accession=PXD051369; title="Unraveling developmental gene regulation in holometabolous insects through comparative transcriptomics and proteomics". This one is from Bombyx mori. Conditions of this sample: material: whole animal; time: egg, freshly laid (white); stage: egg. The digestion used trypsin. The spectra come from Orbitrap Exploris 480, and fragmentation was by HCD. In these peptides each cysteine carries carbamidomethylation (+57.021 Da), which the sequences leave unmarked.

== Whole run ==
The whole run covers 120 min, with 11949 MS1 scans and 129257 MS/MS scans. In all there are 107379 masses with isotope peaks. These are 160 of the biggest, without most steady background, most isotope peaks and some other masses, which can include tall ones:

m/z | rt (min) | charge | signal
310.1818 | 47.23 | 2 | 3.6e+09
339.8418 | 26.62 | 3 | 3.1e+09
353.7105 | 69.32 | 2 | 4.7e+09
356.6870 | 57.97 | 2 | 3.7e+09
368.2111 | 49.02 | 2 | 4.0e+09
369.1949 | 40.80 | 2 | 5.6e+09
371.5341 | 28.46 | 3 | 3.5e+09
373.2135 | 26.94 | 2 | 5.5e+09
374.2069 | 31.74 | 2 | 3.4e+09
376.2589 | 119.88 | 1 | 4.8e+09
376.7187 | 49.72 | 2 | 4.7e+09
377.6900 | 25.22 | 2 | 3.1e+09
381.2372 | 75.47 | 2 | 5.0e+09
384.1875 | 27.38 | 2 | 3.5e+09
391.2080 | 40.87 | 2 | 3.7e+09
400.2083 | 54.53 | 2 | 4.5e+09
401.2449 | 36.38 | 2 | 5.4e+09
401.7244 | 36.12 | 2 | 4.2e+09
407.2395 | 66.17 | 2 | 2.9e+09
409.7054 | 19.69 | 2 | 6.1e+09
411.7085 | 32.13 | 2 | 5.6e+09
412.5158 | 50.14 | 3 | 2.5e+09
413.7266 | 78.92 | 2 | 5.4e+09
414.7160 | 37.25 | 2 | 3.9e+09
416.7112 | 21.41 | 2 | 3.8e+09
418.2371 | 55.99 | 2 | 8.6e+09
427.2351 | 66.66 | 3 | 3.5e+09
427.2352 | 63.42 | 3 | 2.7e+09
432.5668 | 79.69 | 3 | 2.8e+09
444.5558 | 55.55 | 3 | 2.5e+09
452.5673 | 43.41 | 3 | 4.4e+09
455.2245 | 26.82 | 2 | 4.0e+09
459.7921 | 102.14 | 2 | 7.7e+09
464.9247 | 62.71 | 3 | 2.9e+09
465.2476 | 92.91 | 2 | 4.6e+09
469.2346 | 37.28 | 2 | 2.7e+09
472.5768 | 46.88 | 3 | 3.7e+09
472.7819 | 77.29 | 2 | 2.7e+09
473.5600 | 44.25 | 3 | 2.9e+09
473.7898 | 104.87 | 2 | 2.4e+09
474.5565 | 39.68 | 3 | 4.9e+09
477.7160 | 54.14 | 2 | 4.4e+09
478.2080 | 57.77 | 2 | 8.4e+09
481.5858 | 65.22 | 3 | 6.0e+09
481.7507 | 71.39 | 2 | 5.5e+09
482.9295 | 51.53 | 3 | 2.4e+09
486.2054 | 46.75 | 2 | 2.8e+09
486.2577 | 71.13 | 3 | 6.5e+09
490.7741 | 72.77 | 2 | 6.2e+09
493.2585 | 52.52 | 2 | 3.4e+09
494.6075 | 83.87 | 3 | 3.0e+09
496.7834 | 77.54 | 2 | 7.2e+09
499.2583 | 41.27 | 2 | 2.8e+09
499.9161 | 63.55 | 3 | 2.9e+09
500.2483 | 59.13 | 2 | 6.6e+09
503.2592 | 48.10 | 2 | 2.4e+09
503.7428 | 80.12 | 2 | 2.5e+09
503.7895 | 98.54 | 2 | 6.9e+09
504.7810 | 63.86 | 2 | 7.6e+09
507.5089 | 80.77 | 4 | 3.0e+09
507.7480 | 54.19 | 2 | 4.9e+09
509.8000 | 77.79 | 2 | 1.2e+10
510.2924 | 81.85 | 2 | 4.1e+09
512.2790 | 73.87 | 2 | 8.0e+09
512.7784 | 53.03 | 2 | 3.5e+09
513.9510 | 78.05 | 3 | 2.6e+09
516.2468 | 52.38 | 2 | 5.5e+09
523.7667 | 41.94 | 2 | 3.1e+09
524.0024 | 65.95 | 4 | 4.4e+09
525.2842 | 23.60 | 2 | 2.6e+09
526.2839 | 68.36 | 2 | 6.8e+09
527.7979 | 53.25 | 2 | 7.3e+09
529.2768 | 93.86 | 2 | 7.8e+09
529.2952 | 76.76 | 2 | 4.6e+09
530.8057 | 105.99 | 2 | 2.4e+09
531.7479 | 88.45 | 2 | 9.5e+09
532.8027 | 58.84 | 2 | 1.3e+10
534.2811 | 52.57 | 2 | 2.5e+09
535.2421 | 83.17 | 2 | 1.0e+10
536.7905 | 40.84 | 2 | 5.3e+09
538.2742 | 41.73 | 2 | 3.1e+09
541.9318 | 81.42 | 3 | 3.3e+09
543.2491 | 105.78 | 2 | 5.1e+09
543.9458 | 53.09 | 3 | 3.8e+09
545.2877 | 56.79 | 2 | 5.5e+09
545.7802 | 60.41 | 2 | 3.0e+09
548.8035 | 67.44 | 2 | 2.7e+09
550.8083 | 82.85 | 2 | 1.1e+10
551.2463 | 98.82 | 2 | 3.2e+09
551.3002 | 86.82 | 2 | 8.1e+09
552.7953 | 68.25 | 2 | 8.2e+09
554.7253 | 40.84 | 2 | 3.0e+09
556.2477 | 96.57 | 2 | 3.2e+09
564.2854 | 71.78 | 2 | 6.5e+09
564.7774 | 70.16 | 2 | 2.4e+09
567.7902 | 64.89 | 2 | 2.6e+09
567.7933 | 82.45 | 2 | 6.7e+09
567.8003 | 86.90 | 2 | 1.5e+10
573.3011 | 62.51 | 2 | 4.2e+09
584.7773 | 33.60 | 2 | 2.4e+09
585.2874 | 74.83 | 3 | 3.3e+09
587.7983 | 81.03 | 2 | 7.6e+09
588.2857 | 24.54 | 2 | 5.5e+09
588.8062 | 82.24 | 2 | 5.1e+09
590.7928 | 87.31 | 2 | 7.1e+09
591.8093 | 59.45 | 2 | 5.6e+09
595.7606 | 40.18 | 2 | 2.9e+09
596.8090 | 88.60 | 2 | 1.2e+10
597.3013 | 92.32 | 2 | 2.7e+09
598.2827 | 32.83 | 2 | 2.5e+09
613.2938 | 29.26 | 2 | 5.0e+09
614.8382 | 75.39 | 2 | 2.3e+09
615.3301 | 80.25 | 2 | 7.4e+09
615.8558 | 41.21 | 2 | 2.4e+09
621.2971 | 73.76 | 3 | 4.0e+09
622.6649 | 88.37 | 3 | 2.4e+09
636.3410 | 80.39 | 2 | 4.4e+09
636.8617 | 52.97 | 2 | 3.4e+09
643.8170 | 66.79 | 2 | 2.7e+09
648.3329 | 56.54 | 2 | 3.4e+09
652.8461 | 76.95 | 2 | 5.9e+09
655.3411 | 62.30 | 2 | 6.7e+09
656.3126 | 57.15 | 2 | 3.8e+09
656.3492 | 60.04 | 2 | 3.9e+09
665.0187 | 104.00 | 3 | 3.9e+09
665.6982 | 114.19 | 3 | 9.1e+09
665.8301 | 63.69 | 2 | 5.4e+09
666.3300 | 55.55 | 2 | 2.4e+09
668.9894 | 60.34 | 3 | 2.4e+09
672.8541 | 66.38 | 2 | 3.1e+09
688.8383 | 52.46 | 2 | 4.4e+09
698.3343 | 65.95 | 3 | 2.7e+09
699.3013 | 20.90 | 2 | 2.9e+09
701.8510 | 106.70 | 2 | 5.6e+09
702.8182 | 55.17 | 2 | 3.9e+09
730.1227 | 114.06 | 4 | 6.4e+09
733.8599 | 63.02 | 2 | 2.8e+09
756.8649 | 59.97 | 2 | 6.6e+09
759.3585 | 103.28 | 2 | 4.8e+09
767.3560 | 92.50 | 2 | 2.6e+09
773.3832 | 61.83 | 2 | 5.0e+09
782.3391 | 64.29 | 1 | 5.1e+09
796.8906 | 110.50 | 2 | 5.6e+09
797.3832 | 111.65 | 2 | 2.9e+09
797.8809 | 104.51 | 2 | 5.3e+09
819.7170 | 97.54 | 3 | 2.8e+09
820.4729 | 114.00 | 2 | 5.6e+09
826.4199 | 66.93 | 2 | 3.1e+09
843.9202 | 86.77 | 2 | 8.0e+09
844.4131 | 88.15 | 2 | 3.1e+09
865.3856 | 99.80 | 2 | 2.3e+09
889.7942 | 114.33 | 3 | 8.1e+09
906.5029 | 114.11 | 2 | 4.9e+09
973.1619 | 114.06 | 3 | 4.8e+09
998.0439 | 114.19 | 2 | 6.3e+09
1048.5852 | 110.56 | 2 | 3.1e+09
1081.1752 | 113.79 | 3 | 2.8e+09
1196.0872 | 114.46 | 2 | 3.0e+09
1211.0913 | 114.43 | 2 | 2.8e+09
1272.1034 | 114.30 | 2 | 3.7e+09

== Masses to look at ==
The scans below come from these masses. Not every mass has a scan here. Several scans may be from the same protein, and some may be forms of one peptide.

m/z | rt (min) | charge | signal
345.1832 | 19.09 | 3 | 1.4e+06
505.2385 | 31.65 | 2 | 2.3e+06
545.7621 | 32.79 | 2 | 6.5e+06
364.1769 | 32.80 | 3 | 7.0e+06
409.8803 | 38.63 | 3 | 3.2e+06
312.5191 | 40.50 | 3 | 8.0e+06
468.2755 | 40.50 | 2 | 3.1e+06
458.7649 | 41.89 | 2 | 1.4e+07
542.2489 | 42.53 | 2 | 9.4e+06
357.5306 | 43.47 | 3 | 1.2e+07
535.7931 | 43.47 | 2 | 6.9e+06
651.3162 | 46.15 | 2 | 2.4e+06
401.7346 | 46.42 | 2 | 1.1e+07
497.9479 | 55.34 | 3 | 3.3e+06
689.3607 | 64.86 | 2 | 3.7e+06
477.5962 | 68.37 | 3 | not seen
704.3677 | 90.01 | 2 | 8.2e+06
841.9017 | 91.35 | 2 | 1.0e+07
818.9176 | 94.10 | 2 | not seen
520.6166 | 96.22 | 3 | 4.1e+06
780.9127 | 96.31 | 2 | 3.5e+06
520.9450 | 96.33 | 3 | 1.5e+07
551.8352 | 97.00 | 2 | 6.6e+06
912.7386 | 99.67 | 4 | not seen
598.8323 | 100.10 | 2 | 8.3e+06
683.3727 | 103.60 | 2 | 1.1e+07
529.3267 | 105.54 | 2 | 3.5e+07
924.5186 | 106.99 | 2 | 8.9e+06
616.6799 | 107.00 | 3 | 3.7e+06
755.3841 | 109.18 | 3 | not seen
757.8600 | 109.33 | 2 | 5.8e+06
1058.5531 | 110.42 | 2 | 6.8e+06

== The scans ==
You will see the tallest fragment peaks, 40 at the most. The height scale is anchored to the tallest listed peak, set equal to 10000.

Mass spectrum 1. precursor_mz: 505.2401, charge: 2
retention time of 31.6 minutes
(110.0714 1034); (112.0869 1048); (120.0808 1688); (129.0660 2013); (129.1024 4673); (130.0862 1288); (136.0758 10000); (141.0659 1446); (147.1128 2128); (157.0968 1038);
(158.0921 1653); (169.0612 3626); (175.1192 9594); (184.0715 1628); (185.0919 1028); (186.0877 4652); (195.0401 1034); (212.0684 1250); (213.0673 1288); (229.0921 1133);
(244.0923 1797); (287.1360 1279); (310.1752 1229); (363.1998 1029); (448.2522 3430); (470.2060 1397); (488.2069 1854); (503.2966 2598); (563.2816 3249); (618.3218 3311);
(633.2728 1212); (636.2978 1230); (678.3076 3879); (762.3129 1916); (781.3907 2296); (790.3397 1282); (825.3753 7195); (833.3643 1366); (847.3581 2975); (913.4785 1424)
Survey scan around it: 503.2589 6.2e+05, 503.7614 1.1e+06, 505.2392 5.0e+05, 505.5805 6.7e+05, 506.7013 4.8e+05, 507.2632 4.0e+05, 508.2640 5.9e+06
Assigned peaks: y1 (175.1192) | y4 (503.2966) | y5 (618.3218) | y6 (781.3907) | b2 (229.0921) | y1-NH3 (158.0921) | b2-NH3 (212.0684) | imm R-NH3 (112.0869) | imm Y (136.0758)
Best hit: NNYDNTIR - high
From: Exportin-2 (A0A8R2ANK0)

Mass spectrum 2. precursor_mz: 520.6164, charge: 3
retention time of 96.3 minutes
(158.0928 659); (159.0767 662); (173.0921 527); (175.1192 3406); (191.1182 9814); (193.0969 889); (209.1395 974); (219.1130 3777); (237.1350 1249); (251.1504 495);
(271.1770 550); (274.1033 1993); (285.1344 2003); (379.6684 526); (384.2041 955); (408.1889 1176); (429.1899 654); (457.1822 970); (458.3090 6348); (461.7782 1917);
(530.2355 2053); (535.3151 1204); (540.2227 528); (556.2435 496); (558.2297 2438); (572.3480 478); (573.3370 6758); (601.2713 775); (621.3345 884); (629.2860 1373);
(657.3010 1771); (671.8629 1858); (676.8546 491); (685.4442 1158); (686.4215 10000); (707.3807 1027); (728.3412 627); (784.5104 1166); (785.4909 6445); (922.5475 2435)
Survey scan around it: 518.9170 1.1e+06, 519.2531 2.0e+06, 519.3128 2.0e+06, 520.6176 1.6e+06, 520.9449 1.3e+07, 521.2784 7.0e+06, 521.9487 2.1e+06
Assigned peaks: y1 (175.1192) | y4 (458.3090) | y5 (572.3480) | y6 (685.4442) | y7 (784.5104) | b2 (219.1130) | y1-NH3 (158.0928) | y2-NH3 (271.1770) | b7-H2O^2+ (379.6684) | a2 (191.1182) | int TGD (274.1033) | int FHV (384.2041) | int GDFH (457.1822)
Best hit: FATGDFHVINGILR - fairly high
From: Exportin-2 (A0A8R2ANK0)

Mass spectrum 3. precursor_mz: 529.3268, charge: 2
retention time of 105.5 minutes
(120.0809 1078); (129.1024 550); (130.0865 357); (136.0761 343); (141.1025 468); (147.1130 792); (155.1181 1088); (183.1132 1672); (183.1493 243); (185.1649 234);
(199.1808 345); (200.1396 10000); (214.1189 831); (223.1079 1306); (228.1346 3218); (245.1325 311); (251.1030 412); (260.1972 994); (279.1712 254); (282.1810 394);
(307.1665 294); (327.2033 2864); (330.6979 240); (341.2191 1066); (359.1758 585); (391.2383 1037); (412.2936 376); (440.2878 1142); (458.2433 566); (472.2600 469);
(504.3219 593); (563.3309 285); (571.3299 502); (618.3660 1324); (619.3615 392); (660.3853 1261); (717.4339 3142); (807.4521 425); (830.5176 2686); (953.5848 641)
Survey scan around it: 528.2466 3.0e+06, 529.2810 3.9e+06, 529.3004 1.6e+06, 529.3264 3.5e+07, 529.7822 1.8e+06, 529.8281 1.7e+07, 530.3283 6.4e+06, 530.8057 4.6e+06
Assigned peaks: y1 (147.1130) | y2 (260.1972) | y3 (391.2383) | y4 (504.3219) | y5 (618.3660) | y6 (717.4339) | y7 (830.5176) | b2 (228.1346) | b3 (341.2191) | b4 (440.2878) | y1-H2O (129.1024) | y1-NH3 (130.0865) | a2 (200.1396) | a4 (412.2936) | int VN (214.1189) | int LM (245.1325) | int IVN (327.2033) | int NLM (359.1758) | int VNLM (458.2433) | int NLML (472.2600)
Best hit: NLIVNLMLK - high
From: Exportin-2 (A0A8R2ANK0)

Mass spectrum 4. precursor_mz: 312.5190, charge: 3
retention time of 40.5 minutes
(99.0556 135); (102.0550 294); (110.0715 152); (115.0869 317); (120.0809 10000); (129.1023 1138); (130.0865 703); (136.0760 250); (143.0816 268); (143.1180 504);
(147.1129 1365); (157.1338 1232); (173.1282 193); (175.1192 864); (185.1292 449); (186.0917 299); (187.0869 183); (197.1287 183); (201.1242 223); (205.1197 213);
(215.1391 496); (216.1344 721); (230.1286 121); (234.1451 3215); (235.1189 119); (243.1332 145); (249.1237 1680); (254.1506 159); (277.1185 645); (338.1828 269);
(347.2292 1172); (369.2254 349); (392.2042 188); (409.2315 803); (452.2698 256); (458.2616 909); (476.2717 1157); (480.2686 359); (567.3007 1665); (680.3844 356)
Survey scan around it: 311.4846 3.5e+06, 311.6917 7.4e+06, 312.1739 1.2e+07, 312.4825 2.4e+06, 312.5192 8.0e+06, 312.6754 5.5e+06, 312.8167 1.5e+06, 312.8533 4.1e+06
Assigned peaks: y1 (175.1192) | y3 (409.2315) | y3^2+ (205.1197) | y4 (480.2686) | y5 (567.3007) | y6 (680.3844) | b2 (185.1292) | y3-NH3 (392.2042) | a2 (157.1338) | imm H (110.0715)
Best hit: LAALSAPHR - high
From: Exportin-2 (A0A8R2ANK0)

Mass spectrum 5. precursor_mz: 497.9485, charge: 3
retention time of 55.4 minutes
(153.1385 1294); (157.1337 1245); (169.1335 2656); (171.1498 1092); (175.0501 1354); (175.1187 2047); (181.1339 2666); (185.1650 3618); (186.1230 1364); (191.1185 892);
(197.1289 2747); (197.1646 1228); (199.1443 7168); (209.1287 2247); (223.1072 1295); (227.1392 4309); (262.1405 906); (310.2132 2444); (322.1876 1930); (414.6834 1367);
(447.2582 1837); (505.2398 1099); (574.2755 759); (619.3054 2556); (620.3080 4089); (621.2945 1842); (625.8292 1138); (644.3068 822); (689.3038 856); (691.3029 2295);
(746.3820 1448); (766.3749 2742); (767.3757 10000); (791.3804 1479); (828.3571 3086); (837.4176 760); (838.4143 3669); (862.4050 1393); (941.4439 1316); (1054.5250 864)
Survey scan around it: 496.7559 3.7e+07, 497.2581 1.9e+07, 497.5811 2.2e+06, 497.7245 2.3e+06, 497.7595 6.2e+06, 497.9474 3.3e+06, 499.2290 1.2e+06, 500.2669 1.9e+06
Assigned peaks: y1 (175.1187) | y4 (505.2398) | y6 (691.3029) | y7 (828.3571) | y7^2+ (414.6834) | y8 (941.4439) | y9 (1054.5250) | y11^2+ (625.8292)
Best hit: KIPVLLHADNTDR - high
From: Lipase domain-containing protein (A0A8R2R299)

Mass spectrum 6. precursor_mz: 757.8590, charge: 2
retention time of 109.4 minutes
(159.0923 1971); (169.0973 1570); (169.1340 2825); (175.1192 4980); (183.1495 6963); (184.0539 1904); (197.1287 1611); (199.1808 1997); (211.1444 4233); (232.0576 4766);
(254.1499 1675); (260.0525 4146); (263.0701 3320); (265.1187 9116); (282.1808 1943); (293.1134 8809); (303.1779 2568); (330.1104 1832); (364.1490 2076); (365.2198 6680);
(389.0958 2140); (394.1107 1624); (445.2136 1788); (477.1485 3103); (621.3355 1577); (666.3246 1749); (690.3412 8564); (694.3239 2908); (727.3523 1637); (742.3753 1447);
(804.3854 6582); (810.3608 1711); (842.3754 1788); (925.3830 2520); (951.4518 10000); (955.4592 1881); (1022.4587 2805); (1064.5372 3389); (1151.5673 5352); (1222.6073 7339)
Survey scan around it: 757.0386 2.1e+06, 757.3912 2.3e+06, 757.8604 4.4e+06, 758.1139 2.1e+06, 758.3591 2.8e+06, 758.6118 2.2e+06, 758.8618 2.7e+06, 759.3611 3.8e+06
Assigned peaks: y1 (175.1192) | y5 (690.3412) | y6 (804.3854) | y7 (951.4518) | y8 (1064.5372) | y9 (1151.5673) | y10 (1222.6073) | b2 (293.1134) | b3 (364.1490) | a2 (265.1187) | imm W (159.0923)
Best hit: YEASLFNPMTWR - high
From: Lipase domain-containing protein (A0A8R2R299)

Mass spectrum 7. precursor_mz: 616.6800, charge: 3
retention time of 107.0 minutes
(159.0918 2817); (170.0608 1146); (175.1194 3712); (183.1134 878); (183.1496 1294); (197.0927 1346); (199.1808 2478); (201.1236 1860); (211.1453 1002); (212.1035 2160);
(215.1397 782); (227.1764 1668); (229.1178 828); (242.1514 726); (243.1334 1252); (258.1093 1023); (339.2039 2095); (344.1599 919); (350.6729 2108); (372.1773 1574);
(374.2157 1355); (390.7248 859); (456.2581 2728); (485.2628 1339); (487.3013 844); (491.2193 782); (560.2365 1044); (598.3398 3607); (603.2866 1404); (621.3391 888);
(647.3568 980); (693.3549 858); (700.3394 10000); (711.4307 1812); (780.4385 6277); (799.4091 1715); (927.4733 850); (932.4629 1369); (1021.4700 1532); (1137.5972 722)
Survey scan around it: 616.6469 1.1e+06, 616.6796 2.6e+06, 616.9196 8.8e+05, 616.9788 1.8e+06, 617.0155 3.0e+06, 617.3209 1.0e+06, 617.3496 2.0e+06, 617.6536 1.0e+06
Assigned peaks: y1 (175.1194) | y3 (374.2157) | y5 (603.2866) | y6 (700.3394) | y6^2+ (350.6729) | y7 (799.4091) | y8 (927.4733) | y10 (1137.5972) | b2 (227.1764) | b6 (711.4307) | a2 (199.1808) | int LP-CO (183.1496) | int LP (211.1453) | int PN (212.1035) | int LE-CO (215.1397) | int LQ (242.1514) | int LE (243.1334) | int PLQ (339.2039) | int LEE (372.1773) | int LLEE (485.2628)
Best hit: ILLEELPLQVPNDQAR - high
From: Twinfilin (101740059, A0A8R2AQZ4)

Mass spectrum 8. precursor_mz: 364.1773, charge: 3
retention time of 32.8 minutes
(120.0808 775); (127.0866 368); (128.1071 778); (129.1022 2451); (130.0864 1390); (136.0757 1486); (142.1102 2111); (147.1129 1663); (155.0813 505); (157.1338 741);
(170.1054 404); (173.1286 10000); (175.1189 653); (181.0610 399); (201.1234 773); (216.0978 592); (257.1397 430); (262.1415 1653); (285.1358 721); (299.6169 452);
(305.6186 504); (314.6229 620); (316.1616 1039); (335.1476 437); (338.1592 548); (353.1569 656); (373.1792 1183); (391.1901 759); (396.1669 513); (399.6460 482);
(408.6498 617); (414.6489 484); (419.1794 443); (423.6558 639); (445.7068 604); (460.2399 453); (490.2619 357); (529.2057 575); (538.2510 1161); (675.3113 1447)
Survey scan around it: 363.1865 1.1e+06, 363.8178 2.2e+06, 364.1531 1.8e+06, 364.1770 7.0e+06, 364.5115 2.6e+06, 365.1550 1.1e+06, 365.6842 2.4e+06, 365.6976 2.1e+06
Assigned peaks: y1 (147.1129) | y2 (262.1415) | y4 (538.2510) | y5 (675.3113) | y5^2+ (338.1592) | y7^2+ (445.7068) | b2 (201.1234) | y1-H2O (129.1022) | y1-NH3 (130.0864) | a2 (173.1286) | int SQ (216.0978) | int HF-CO (257.1397) | int HF (285.1358) | int SQH-H2O (335.1476) | int SQH (353.1569) | int HFED (529.2057) | imm F (120.0808)
Best hit: SLSQHFEDK - high
From: Exportin-2 (A0A8R2ANK0)

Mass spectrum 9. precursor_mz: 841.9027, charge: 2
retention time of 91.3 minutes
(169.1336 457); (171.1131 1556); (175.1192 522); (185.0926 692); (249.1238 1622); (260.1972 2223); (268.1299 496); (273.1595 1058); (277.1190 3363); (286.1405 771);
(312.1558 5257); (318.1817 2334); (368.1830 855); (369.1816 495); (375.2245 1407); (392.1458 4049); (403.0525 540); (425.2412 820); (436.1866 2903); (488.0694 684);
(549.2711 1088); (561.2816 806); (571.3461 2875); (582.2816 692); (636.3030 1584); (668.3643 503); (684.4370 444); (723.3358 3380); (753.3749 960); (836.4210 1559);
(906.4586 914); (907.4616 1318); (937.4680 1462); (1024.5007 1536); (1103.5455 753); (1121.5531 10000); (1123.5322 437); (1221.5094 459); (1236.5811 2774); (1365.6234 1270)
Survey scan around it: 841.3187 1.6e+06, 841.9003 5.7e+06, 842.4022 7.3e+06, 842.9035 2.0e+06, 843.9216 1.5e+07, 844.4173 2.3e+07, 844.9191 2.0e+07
Assigned peaks: y3 (436.1866) | y4 (549.2711) | y5 (636.3030) | y6 (723.3358) | y7 (836.4210) | y8 (937.4680) | y9 (1024.5007) | y10 (1121.5531) | y10^2+ (561.2816) | y11 (1236.5811) | y12 (1365.6234) | b2 (171.1131) | b3 (318.1817) | y10-H2O (1103.5455) | int PS (185.0926) | int FE-CO (249.1238) | int PST-H2O (268.1299) | int FE (277.1190) | int PST (286.1405) | int FED (392.1458)
Best hit: GLFEDPSTLSSICEK - high
From: Exportin-2 (A0A8R2ANK0)

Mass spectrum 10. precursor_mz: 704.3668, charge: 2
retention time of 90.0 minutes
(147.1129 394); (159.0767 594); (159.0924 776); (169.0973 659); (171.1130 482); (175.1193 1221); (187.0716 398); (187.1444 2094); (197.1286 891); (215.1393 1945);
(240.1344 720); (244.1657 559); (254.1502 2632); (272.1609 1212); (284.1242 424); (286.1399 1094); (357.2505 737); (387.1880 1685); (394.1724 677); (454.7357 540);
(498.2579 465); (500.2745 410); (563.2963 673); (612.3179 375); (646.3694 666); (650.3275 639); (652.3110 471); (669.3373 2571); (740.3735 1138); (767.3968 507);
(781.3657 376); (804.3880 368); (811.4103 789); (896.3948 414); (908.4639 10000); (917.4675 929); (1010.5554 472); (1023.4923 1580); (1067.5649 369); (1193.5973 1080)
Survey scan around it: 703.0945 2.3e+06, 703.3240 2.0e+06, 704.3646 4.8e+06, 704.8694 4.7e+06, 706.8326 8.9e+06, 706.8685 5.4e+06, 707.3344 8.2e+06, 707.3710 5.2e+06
Assigned peaks: y1 (175.1193) | y5 (669.3373) | y6 (740.3735) | y7 (811.4103) | y8 (908.4639) | y8^2+ (454.7357) | y9 (1023.4923) | y11 (1193.5973) | b2 (215.1393) | b3 (272.1609) | b5 (500.2745) | y5-NH3 (652.3110) | b2-H2O (197.1286) | b3-H2O (254.1502) | a2 (187.1444) | a3 (244.1657) | int TG (159.0767) | int PA (169.0973) | int GL (171.1130) | int PAA (240.1344) | int DPA (284.1242) | int GLD (286.1399) | int TGLD (387.1880)
Best hit: ITGLDPAAPYFSR - high
From: Lipase domain-containing protein (A0A8R2R299)

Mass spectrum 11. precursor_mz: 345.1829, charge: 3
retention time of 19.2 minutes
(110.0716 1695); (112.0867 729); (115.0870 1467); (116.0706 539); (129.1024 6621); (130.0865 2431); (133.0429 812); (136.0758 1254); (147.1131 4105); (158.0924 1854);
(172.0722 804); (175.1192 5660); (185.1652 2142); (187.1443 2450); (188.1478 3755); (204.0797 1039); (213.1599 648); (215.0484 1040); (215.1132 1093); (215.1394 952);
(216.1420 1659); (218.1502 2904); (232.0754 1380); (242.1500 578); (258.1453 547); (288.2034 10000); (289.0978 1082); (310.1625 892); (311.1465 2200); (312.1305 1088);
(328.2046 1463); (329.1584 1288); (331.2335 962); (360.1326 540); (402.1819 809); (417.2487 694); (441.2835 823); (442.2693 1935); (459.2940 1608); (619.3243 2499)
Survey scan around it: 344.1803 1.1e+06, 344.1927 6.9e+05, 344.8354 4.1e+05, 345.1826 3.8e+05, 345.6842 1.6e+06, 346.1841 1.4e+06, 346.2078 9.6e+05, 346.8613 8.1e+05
Assigned peaks: no ion series assigned
Best hit: unassigned

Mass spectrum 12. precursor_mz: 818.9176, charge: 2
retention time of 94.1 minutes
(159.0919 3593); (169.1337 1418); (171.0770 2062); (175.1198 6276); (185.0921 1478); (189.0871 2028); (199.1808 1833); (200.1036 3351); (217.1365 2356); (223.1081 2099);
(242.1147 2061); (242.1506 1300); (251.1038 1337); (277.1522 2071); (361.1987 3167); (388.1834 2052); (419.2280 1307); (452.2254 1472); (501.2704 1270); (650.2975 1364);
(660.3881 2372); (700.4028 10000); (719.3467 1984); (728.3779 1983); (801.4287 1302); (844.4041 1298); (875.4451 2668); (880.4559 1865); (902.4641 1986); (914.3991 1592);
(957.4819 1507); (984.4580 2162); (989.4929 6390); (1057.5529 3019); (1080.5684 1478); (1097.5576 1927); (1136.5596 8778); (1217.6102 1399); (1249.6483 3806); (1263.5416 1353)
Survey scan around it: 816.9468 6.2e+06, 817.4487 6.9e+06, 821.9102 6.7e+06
Assigned peaks: y1 (175.1198) | y6 (700.4028) | y8 (902.4641) | y9 (989.4929) | y10 (1136.5596) | y11 (1249.6483) | b2 (189.0871) | b4 (388.1834) | b5 (501.2704) | b2-H2O (171.0770) | b3-H2O (242.1147) | int AQ (200.1036) | int QL (242.1506)
Best hit: STAQLFSSDPISLDR - fairly high
From: Vacuolar fusion protein MON1 homolog (A0A8R2RAU4)

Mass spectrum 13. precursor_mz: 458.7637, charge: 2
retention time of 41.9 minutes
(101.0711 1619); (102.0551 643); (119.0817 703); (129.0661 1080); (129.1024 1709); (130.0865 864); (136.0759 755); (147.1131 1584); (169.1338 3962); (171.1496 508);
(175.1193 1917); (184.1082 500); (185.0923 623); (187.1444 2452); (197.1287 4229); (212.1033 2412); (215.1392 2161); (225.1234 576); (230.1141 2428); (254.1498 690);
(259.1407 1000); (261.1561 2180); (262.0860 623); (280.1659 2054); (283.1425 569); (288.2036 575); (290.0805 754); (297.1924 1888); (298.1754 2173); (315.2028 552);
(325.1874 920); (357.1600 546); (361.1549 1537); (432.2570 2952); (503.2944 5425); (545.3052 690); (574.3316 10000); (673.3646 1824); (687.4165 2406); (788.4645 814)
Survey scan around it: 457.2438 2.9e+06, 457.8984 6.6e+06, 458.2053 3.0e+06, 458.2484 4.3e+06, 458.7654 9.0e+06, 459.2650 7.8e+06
Assigned peaks: y1 (175.1193) | y4 (432.2570) | y5 (503.2944) | y6 (574.3316) | y7 (687.4165) | y8 (788.4645) | b2 (129.0661) | b3 (230.1141) | y2-NH3 (259.1407) | b3-H2O (212.1033) | b4-H2O (325.1874) | a2 (101.0711) | int TL-CO (187.1444) | int TL-H2O (197.1287) | int TL (215.1392)
Best hit: GATLAAGVTR - high
From: Exportin-2 (A0A8R2ANK0)

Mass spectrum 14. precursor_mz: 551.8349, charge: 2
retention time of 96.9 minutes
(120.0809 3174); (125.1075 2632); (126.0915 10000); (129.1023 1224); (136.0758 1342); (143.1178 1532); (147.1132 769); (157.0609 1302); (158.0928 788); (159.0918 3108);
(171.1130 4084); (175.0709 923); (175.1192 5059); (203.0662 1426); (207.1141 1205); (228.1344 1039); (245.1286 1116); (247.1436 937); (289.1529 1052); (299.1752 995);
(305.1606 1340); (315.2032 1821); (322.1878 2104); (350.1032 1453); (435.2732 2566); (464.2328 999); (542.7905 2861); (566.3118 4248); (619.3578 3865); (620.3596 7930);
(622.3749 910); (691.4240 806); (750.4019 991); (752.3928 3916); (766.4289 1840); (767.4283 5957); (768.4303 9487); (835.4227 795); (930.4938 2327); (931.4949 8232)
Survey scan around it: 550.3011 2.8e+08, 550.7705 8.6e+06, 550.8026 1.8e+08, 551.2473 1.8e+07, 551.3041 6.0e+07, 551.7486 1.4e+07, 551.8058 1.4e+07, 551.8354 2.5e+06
Assigned peaks: y1 (147.1132) | y6 (691.4240) | b2 (228.1344) | b3 (299.1752) | y1-H2O (129.1023) | imm F (120.0809)
Best hit: LNAILGVFQK - low / SPPTKRIFR selected as M+1 - very low
Another sequence also explains some of the peaks.
From: Exportin-2 (A0A8R2ANK0), if the peptide is right
Probable second peptide in the scan: SDM[Oxidation]WMIFR, charge 2, m/z 551.25; its peaks: y1 (175.1192) | b2 (203.0662) | y2 (322.1878) | b3 (350.1032) | y3 (435.2732) | y4 (566.3118) | y5 (752.3928)

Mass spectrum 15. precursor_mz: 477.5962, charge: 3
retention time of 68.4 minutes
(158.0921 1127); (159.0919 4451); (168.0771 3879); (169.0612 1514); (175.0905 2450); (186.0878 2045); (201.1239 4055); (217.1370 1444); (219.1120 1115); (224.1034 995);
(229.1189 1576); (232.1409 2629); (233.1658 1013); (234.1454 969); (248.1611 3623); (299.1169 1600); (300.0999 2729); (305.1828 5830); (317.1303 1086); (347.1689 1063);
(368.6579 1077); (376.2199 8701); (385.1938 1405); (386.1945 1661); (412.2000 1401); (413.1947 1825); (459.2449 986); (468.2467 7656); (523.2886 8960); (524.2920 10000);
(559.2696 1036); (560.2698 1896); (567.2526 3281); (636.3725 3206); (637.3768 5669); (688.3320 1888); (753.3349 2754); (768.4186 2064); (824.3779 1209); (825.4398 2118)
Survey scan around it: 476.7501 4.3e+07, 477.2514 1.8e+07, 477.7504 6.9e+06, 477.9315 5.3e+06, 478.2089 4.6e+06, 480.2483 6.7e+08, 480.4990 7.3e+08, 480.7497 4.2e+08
Assigned peaks: y2 (234.1454) | b2 (229.1189) | a2 (201.1239)
Best hit: IDLEEEKINLSK - low
From: Twinfilin (101740059, A0A8R2AQZ4), if the peptide is right

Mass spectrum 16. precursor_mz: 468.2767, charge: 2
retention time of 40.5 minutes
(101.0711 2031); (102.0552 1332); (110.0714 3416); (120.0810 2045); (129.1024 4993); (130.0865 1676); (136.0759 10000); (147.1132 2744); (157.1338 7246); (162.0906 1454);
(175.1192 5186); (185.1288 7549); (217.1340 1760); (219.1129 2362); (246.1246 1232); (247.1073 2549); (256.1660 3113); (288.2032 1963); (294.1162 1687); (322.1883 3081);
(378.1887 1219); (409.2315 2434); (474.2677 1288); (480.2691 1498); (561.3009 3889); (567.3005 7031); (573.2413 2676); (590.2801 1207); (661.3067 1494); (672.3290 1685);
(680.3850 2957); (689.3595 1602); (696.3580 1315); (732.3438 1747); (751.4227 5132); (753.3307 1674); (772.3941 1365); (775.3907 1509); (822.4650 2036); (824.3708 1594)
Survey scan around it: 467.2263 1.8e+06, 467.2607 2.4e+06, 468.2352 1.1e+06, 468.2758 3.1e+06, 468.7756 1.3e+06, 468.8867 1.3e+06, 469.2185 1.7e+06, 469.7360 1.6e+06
Same neutral mass as scan 4, in a different charge state and at about the same time. Recurring here: that scan's b2, y1, y3, y4, y5 and y6.
Assigned peaks: y1 (175.1192) | y3 (409.2315) | y4 (480.2691) | y5 (567.3005) | y6 (680.3850) | y7 (751.4227) | y8 (822.4650) | b2 (185.1288) | b3 (256.1660) | a2 (157.1338) | imm H (110.0714)
Best hit: LAALSAPHR - high
From: Exportin-2 (A0A8R2ANK0)

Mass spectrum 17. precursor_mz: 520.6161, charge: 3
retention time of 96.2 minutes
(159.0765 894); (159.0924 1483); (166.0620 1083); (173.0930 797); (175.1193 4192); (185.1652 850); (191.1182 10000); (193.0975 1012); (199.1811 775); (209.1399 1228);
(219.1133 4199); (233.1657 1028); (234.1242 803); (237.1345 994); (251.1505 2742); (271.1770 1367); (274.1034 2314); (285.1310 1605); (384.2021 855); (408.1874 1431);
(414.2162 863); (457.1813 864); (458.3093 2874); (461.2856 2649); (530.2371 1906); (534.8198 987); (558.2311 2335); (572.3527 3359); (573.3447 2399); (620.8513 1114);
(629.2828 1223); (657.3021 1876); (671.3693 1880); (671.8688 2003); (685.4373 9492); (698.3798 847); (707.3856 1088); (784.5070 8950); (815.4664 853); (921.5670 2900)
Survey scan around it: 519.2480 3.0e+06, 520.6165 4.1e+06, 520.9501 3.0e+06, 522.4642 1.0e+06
The same precursor as scan 2 and at about the same time. Shared peaks include scan 2's b2, y1, y4, y5, y6 and y7.
Assigned peaks: y1 (175.1193) | y4 (458.3093) | y5 (572.3527) | y6 (685.4373) | y7 (784.5070) | y8 (921.5670) | y8^2+ (461.2856) | y9^2+ (534.8198) | y12^2+ (671.3693) | b2 (219.1133) | y2-NH3 (271.1770) | y13-NH3^2+ (698.3798) | a2 (191.1182) | int TG (159.0765) | int AT (173.0930) | int HV-CO (209.1399) | int HV (237.1345) | int TGD (274.1034) | int FHV (384.2021) | int GDFH (457.1813) | y12^2+ isotope (671.8688)
Best hit: FATGDFHVINGILR - high
From: Exportin-2 (A0A8R2ANK0)

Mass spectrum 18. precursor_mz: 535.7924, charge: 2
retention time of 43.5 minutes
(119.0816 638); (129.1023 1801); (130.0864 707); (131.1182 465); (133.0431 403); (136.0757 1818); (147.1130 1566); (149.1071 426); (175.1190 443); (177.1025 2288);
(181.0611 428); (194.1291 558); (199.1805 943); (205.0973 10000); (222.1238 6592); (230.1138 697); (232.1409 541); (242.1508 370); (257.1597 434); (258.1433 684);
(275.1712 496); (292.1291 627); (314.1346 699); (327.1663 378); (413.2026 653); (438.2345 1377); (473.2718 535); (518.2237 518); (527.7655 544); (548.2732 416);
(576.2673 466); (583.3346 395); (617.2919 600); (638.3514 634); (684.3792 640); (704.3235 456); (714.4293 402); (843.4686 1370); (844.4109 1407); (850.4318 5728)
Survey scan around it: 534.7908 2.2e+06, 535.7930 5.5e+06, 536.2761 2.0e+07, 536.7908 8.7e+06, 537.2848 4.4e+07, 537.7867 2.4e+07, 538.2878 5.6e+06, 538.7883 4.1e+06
Assigned peaks: y1 (175.1190) | y5 (583.3346) | y6 (684.3792) | y7 (844.4109) | a2 (199.1805) | imm C(cam) (133.0431)
Best hit: LLCTSAHLR - fairly high
From: Exportin-2 (A0A8R2ANK0)

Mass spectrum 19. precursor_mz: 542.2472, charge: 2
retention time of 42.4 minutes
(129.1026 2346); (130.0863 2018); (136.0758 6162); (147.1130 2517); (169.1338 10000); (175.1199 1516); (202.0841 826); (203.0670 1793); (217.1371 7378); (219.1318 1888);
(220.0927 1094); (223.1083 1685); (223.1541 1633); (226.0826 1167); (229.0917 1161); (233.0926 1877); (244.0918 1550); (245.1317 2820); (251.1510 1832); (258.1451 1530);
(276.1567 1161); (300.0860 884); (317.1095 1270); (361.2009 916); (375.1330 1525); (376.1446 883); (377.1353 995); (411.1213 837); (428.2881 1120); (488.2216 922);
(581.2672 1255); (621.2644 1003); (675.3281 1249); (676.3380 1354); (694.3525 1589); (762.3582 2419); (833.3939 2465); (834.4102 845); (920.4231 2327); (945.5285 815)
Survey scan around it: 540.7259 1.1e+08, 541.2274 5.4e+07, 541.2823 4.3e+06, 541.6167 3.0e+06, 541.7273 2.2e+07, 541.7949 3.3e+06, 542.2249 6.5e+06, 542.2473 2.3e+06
Assigned peaks: y1 (175.1199) | y2 (361.2009) | y6 (675.3281) | y7 (762.3582) | y8 (833.3939) | y9 (920.4231) | b2-H2O (233.0926) | a2 (223.1083) | int SGG (202.0841) | imm Y (136.0758)
Best hit: YSASGGAEWR - high
From: Exportin-2 (A0A8R2ANK0)

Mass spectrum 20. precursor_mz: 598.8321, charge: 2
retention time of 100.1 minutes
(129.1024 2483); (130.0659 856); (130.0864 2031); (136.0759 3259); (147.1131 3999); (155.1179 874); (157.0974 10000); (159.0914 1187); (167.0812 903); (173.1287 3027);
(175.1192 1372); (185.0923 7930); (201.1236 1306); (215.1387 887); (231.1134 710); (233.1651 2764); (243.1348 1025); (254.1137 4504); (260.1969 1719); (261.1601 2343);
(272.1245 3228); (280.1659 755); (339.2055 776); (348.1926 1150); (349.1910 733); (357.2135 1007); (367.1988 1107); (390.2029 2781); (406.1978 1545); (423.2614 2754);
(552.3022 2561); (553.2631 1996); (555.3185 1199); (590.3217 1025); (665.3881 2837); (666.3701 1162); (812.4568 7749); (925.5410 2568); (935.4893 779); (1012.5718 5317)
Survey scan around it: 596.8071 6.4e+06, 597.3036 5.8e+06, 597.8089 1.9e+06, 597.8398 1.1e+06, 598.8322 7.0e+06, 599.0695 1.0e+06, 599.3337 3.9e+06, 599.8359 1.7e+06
Assigned peaks: y1 (147.1131) | y2 (260.1969) | y3 (423.2614) | y4 (552.3022) | y5 (665.3881) | y6 (812.4568) | y7 (925.5410) | y8 (1012.5718) | y9^2+ (555.3185) | b2 (185.0923) | b3 (272.1245) | y1-H2O (129.1024) | y1-NH3 (130.0864) | b2-H2O (167.0812) | b3-H2O (254.1137) | b4-H2O (367.1988) | a2 (157.0974) | parent-NH3^2+ (590.3217) | int SI-CO (173.1287) | int SI (201.1236) | int IE-CO (215.1387) | int IF-CO (233.1651) | int IE (243.1348) | int IF (261.1601) | int SIF (348.1926) | int FIE (390.2029) | int IEY (406.1978) | int FIEY (553.2631) | imm Y (136.0759)
Best hit: SPSIFIEYIK - high
From: Lipase domain-containing protein (A0A8R2R299)

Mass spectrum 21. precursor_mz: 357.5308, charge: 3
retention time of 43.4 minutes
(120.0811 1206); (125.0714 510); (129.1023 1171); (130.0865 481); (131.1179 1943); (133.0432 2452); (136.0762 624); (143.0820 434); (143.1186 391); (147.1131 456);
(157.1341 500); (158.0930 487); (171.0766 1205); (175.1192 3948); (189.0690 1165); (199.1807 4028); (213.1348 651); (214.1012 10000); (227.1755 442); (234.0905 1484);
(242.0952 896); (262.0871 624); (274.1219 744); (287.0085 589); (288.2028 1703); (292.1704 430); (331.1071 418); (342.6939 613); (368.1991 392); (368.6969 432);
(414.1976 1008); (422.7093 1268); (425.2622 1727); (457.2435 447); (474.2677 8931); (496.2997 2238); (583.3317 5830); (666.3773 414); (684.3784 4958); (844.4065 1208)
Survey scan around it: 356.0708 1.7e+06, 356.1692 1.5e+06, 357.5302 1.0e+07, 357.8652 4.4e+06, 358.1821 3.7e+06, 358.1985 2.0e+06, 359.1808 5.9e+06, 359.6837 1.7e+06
Same neutral mass as scan 18, at another charge and at about the same time. The peaks in common include that scan's y1, y5, y6 and y7.
Assigned peaks: y1 (175.1192) | y2 (288.2028) | y3 (425.2622) | y3^2+ (213.1348) | y4 (496.2997) | y5 (583.3317) | y5^2+ (292.1704) | y6 (684.3784) | y6^2+ (342.6939) | y7 (844.4065) | y7^2+ (422.7093) | b2 (227.1755) | y1-NH3 (158.0930) | y7-NH3^2+ (414.1976) | a2 (199.1807) | int CT-CO (234.0905) | int CT (262.0871) | int LC (274.1219) | imm C(cam) (133.0432)
Best hit: LLCTSAHLR - high
From: Exportin-2 (A0A8R2ANK0)

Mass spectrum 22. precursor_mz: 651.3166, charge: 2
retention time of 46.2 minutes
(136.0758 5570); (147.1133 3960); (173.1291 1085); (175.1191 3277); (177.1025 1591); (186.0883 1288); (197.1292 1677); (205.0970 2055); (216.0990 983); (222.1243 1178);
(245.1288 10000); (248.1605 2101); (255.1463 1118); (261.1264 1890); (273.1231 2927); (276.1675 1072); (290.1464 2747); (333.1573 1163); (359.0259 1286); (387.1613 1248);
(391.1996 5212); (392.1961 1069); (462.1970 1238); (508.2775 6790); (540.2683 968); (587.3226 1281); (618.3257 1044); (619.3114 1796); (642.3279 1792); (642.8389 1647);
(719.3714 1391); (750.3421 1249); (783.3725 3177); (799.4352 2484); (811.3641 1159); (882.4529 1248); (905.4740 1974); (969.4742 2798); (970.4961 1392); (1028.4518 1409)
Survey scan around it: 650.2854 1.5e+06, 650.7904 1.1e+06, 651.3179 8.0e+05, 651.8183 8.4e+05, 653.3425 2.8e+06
Assigned peaks: y1 (147.1133) | y2 (248.1605) | y4 (508.2775) | y6 (783.3725) | y8 (969.4742) | b2 (205.0970) | b3 (333.1573) | y5-H2O (618.3257) | y5-NH3 (619.3114) | y6-CH4SO (719.3714) | y8-CH4SO (905.4740) | y9-H2O^2+ (540.2683) | a2 (177.1025) | imm Y (136.0758)
Best hit: FGQSVM[Oxidation]QPYTK - high
From: Exportin-2 (A0A8R2ANK0)

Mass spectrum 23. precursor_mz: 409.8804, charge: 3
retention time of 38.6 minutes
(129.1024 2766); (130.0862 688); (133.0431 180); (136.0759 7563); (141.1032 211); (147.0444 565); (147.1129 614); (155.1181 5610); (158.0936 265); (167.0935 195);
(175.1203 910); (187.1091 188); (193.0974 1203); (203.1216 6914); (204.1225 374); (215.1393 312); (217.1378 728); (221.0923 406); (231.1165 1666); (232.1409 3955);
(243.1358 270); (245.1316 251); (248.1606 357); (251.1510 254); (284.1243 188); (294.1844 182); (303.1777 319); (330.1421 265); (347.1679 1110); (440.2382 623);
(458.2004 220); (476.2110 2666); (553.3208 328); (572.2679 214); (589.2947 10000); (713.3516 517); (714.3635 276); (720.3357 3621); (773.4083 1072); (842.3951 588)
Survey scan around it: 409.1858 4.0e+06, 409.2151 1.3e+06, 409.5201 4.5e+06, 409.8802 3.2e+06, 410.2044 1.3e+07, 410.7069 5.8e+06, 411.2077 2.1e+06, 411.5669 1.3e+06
Assigned peaks: y1 (147.1129) | y2 (248.1606) | y7 (773.4083) | y1-H2O (129.1024) | y1-NH3 (130.0862) | b6-H2O (720.3357) | int PGE (284.1243) | imm Y (136.0759)
Best hit: YYKPGEIETK - low
From: Lipase domain-containing protein (A0A8R2R299), if the peptide is right
Probable second peptide in the scan: YGYECLHQR, charge 3, m/z 409.19; its peaks: y1 (175.1203) | b2 (221.0923) | y2 (303.1777) | y3 (440.2382) | y4 (553.3208) | y5 (713.3516) | y6 (842.3951)

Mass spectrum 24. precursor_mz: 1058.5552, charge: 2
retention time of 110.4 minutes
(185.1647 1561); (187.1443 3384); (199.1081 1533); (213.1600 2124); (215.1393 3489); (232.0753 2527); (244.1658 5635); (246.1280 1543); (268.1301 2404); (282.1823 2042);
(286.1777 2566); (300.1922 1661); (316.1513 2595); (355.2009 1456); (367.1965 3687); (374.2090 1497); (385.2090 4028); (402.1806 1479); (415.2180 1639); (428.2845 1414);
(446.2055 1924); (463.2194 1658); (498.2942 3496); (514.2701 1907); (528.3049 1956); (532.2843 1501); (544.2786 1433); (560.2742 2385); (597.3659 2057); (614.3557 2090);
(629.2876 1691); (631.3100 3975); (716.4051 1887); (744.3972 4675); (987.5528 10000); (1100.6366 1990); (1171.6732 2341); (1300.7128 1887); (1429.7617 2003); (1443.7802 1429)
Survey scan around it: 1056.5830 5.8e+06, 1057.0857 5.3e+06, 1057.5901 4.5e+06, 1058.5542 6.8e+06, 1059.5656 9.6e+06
Assigned peaks: y2 (244.1658) | y4 (428.2845) | y6 (614.3557) | y9 (987.5528) | y10 (1100.6366) | y11 (1171.6732) | y12 (1300.7128) | y13 (1429.7617) | b2 (215.1393) | b3 (286.1777) | b4 (446.2055) | a2 (187.1443) | int ALP (282.1823) | int LPY (374.2090) | int CLQ (402.1806) | int YLGE (463.2194) | int PYLGE (560.2742) | int PYLGEA (631.3100)
Best hit: TLACLQEEALPYLGEALPK - high
From: Exportin-2 (A0A8R2ANK0)

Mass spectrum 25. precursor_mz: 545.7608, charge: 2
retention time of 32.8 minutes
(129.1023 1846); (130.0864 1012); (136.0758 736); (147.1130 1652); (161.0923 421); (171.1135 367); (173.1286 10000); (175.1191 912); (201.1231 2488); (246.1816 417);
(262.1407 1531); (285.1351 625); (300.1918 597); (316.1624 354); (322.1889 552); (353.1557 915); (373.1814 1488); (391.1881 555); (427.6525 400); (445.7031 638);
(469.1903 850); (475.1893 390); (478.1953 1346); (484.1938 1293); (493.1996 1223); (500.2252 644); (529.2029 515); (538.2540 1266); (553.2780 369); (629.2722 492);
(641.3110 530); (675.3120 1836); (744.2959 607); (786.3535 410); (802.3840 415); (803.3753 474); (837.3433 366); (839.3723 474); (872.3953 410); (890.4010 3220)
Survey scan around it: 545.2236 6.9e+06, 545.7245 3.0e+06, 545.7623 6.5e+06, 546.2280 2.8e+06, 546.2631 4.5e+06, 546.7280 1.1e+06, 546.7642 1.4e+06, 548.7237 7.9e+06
Same neutral mass as scan 8, in a different charge state and at about the same time. Shared peaks include scan 8's b2, y1, y2, y4, y5 and y7^2+.
Assigned peaks: y1 (147.1130) | y2 (262.1407) | y3 (391.1881) | y4 (538.2540) | y5 (675.3120) | y6 (803.3753) | y7 (890.4010) | y7^2+ (445.7031) | b2 (201.1231) | b5 (553.2780) | y1-H2O (129.1023) | y1-NH3 (130.0864) | y6-NH3 (786.3535) | y7-H2O (872.3953) | a2 (173.1286) | int HF (285.1351) | int SQH (353.1557) | int SQHF (500.2252) | int HFED (529.2029)
Best hit: SLSQHFEDK - high
From: Exportin-2 (A0A8R2ANK0)

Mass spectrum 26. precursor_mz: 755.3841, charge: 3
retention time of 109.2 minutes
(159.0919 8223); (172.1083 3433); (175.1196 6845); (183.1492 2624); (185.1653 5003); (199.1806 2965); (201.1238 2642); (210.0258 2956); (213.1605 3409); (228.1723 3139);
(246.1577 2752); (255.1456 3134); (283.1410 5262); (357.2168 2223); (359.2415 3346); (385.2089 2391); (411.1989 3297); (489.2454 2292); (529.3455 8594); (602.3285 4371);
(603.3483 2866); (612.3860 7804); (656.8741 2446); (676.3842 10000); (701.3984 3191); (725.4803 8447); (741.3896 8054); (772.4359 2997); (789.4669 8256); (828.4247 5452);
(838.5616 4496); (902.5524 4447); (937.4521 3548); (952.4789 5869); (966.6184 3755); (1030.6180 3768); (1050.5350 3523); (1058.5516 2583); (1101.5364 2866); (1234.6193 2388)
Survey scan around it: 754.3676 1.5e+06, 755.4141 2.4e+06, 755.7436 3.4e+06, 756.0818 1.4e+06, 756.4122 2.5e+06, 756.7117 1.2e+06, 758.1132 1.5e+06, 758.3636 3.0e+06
Assigned peaks: y1 (175.1196) | y7 (741.3896) | y8 (828.4247) | y10 (1101.5364) | b8 (937.4521) | b9 (1050.5350) | imm W (159.0919)
Best hit: NSLGHEWLLLSWSPDSAPVR - fairly high
From: Twinfilin (101740059, A0A8R2AQZ4)
Probable second peptide in the scan: VKEVFFSDPGQQLIM[Oxidation]GIIAR, charge 3, m/z 755.41; its peaks: b2 (228.1723) | y2 (246.1577) | b3 (357.2168) | y3 (359.2415) | y5 (529.3455) | b5 (603.3483) | y6 (676.3842) | y7 (789.4669) | y8 (902.5524) | b8 (952.4789) | b11 (1234.6193)

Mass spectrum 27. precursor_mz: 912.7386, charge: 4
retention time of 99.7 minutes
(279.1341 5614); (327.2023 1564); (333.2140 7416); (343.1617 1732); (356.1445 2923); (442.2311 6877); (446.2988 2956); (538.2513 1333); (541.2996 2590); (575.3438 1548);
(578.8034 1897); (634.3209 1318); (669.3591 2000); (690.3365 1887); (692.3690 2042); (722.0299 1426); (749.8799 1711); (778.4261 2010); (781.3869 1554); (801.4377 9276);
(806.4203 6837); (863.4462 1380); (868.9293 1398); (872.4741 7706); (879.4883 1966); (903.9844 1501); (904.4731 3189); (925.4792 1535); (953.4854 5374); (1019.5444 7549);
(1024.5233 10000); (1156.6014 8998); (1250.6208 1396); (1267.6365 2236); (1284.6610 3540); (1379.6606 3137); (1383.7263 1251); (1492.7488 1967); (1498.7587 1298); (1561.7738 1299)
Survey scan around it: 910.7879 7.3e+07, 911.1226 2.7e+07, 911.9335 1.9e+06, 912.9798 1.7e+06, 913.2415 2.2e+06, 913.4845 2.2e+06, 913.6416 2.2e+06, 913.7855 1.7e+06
Assigned peaks: no ion series assigned
Best hit: unidentified

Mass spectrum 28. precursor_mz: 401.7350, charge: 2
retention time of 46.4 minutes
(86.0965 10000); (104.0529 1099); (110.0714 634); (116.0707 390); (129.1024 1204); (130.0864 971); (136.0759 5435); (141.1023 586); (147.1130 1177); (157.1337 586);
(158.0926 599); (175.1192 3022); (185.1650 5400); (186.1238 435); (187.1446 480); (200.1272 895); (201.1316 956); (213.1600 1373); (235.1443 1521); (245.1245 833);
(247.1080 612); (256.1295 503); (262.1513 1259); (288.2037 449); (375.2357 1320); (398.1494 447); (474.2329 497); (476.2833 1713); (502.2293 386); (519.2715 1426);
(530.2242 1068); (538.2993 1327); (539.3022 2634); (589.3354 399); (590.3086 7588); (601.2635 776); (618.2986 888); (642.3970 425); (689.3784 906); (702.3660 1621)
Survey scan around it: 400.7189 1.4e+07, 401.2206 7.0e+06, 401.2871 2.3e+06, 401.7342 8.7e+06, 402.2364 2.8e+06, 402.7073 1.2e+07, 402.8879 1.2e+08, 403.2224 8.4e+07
Assigned peaks: y1 (175.1192) | y5 (519.2715) | y6 (590.3086) | y7 (689.3784) | b2 (213.1600) | y1-NH3 (158.0926) | a2 (185.1650) | imm L/I (86.0965) | imm M (104.0529)
Best hit: LVAGGMVR - low / LVALCAR - very low
Another sequence also explains some of the peaks.
From: Exportin-2 (A0A8R2ANK0), if the peptide is right

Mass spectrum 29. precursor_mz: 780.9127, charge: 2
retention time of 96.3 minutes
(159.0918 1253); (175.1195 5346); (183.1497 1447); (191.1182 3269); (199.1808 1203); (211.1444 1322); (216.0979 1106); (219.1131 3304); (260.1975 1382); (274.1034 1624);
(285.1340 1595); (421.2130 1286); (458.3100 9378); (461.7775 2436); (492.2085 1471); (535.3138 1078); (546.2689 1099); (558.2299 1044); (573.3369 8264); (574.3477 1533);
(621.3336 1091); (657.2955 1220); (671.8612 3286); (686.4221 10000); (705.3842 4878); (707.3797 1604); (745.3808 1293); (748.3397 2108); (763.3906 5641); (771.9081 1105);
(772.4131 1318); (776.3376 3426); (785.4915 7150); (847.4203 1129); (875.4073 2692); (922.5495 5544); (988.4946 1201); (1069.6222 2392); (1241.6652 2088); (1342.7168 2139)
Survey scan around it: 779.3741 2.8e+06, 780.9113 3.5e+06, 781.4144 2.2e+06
Compared with scan 2, the neutral mass is about 0.98 Da heavier. The peaks in common include scan 2's b2, y1 and y4. Shifted by that mass: scan 2's y5 to 573.3369, y6 to 686.4221, y7 to 785.4915.
Assigned peaks: y1 (175.1195) | y4 (458.3100) | y5 (573.3369) | y6 (686.4221) | y7 (785.4915) | y8 (922.5495) | y8^2+ (461.7775) | y9 (1069.6222) | y9^2+ (535.3138) | y11 (1241.6652) | y11^2+ (621.3336) | y12 (1342.7168) | y12^2+ (671.8612) | y13^2+ (707.3797) | b2 (219.1131) | b5 (492.2085) | b7 (776.3376) | b8 (875.4073) | b9 (988.4946) | a2 (191.1182) | a7 (748.3397) | parent-H2O^2+ (771.9081) | int TGD (274.1034) | int FH (285.1340) | parent-H2O^2+ isotope (772.4131)
Best hit: FATGDFHVIN[Deamidated]GILR - high
From: Exportin-2 (A0A8R2ANK0)

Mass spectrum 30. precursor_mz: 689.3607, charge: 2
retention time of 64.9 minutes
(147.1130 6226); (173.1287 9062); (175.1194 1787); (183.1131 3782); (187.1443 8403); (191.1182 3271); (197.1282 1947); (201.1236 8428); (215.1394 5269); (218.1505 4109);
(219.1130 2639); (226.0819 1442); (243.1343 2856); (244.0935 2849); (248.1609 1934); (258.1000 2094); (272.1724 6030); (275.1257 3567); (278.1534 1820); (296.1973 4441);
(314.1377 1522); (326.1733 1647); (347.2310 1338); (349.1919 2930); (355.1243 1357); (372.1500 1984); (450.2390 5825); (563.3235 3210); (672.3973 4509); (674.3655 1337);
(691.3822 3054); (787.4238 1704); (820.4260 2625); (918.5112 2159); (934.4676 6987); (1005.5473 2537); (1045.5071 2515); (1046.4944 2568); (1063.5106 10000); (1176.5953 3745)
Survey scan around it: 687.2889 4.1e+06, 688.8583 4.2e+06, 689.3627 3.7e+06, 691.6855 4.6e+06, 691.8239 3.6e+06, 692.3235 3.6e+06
Assigned peaks: y1 (147.1130) | y2 (218.1505) | y3 (349.1919) | y4 (450.2390) | y5 (563.3235) | y6 (691.3822) | y7 (820.4260) | y8 (934.4676) | y9 (1063.5106) | y10 (1176.5953) | b2 (201.1236) | y9-H2O (1045.5071) | b2-H2O (183.1131) | b3-H2O (296.1973) | a2 (173.1287) | int TI-CO (187.1443) | int TI-H2O (197.1282) | int TI (215.1394) | int EN-H2O (226.0819) | int IE (243.1343) | int EN (244.0935) | int NEQ (372.1500)
Best hit: VTIENEQLTMAK selected as M+1 - high
From: Twinfilin (101740059, A0A8R2AQZ4)

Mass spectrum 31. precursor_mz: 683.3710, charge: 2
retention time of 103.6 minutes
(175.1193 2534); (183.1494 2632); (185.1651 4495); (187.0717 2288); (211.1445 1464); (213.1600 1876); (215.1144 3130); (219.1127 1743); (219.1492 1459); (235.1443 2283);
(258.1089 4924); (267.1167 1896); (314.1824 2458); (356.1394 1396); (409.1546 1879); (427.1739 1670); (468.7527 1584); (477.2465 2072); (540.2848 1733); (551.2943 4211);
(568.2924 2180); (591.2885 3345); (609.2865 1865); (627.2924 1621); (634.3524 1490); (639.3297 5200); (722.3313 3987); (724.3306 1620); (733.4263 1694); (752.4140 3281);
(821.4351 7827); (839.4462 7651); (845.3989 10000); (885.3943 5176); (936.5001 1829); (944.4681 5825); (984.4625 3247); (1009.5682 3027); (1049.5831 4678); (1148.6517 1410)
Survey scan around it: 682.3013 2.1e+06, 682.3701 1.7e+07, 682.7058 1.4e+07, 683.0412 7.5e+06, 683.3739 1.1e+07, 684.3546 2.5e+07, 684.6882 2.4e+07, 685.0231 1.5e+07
Assigned peaks: y1 (175.1193) | y6 (634.3524) | y7 (733.4263) | y9 (1009.5682) | b2 (187.0717) | b3 (258.1089)
Best hit: DAAVYLVTSLASR - fairly high
From: Exportin-2 (A0A8R2ANK0)

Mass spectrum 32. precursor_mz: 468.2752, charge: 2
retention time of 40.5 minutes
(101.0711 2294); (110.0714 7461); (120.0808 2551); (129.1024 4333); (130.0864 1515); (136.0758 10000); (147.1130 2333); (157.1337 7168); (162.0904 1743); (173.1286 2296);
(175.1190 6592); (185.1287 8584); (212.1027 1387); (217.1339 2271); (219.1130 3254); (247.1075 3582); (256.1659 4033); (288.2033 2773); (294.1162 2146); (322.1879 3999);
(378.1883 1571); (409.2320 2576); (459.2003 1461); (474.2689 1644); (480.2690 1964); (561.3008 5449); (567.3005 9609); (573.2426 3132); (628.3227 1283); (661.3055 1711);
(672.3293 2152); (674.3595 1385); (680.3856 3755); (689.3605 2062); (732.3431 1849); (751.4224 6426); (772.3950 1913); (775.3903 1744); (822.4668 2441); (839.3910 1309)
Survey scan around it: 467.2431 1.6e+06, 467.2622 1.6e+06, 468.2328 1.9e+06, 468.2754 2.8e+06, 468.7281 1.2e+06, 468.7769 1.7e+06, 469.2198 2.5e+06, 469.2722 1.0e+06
The same neutral mass as scan 4, in a different charge state and at about the same time. The peaks in common include scan 4's b2, y1, y3, y4, y5 and y6.
Assigned peaks: y1 (175.1190) | y3 (409.2320) | y4 (480.2690) | y5 (567.3005) | y6 (680.3856) | y7 (751.4224) | y8 (822.4668) | b2 (185.1287) | b3 (256.1659) | a2 (157.1337) | imm H (110.0714)
Best hit: LAALSAPHR - high
From: Exportin-2 (A0A8R2ANK0)

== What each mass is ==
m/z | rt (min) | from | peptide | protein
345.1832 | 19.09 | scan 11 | no label | -
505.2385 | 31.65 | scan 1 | NNYDNTIR | Exportin-2 (A0A8R2ANK0)
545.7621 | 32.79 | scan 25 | SLSQHFEDK | Exportin-2 (A0A8R2ANK0)
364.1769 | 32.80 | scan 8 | SLSQHFEDK | Exportin-2 (A0A8R2ANK0)
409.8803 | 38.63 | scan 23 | YYKPGEIETK (only a guess) | Lipase domain-containing protein (A0A8R2R299), if the peptide is right
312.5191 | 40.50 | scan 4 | LAALSAPHR | Exportin-2 (A0A8R2ANK0)
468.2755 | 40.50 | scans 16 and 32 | LAALSAPHR | Exportin-2 (A0A8R2ANK0)
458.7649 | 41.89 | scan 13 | GATLAAGVTR | Exportin-2 (A0A8R2ANK0)
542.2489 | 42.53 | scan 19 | YSASGGAEWR | Exportin-2 (A0A8R2ANK0)
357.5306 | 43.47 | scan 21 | LLCTSAHLR | Exportin-2 (A0A8R2ANK0)
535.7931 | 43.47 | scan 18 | LLCTSAHLR | Exportin-2 (A0A8R2ANK0)
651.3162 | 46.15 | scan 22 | FGQSVM[Oxidation]QPYTK | Exportin-2 (A0A8R2ANK0)
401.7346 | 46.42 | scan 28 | LVAGGMVR (uncertain) | Exportin-2 (A0A8R2ANK0), if the peptide is right
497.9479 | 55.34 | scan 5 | KIPVLLHADNTDR | Lipase domain-containing protein (A0A8R2R299)
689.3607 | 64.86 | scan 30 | VTIENEQLTMAK selected as M+1 | Twinfilin (A0A8R2AQZ4)
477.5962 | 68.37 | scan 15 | IDLEEEKINLSK (uncertain) | Twinfilin (A0A8R2AQZ4), if the peptide is right
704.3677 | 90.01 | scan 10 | ITGLDPAAPYFSR | Lipase domain-containing protein (A0A8R2R299)
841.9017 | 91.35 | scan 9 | GLFEDPSTLSSICEK | Exportin-2 (A0A8R2ANK0)
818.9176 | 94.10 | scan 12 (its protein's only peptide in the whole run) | STAQLFSSDPISLDR | Vacuolar fusion protein MON1 homolog (A0A8R2RAU4) (rests on one peptide)
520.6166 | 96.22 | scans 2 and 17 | FATGDFHVINGILR | Exportin-2 (A0A8R2ANK0)
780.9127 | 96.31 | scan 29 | FATGDFHVIN[Deamidated]GILR | Exportin-2 (A0A8R2ANK0)
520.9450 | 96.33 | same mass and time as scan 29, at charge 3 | FATGDFHVIN[Deamidated]GILR | Exportin-2 (A0A8R2ANK0)
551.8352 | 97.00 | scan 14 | LNAILGVFQK (uncertain) | Exportin-2 (A0A8R2ANK0), if the peptide is right
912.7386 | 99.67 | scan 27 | no label | -
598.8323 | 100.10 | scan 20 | SPSIFIEYIK | Lipase domain-containing protein (A0A8R2R299)
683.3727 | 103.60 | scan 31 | DAAVYLVTSLASR | Exportin-2 (A0A8R2ANK0)
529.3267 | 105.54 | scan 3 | NLIVNLMLK | Exportin-2 (A0A8R2ANK0)
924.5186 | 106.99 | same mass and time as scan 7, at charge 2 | ILLEELPLQVPNDQAR | Twinfilin (A0A8R2AQZ4)
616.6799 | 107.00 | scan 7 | ILLEELPLQVPNDQAR | Twinfilin (A0A8R2AQZ4)
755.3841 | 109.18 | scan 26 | NSLGHEWLLLSWSPDSAPVR | Twinfilin (A0A8R2AQZ4)
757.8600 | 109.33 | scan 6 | YEASLFNPMTWR | Lipase domain-containing protein (A0A8R2R299)
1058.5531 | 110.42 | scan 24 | TLACLQEEALPYLGEALPK | Exportin-2 (A0A8R2ANK0)

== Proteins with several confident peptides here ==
- Scans 1, 2, 3, 4, 8, 9, 13, 16, 17, 18, 19, 21, 22, 24, 25, 29, 31 and 32: 12 peptides of Exportin-2 (A0A8R2ANK0). These scans cover residues 53-60, 95-103, 139-152, 333-347, 393-401, 417-426, 429-451, 575-593, 755-765, 846-854 and 943-951 of its 966 residues. Scans 14 and 28 may belong here too.
- Scans 5, 6, 10 and 20: 4 peptides of Lipase domain-containing protein (A0A8R2R299). These scans cover residues 85-97, 219-231, 465-476 and 480-489 of its 524 residues. Scan 23 may belong here too.
- Scans 7, 26 and 30: 3 peptides of Twinfilin (101740059, A0A8R2AQZ4). These scans cover residues 30-41, 77-96 and 220-235 of its 343 residues. Scan 15 may belong here too.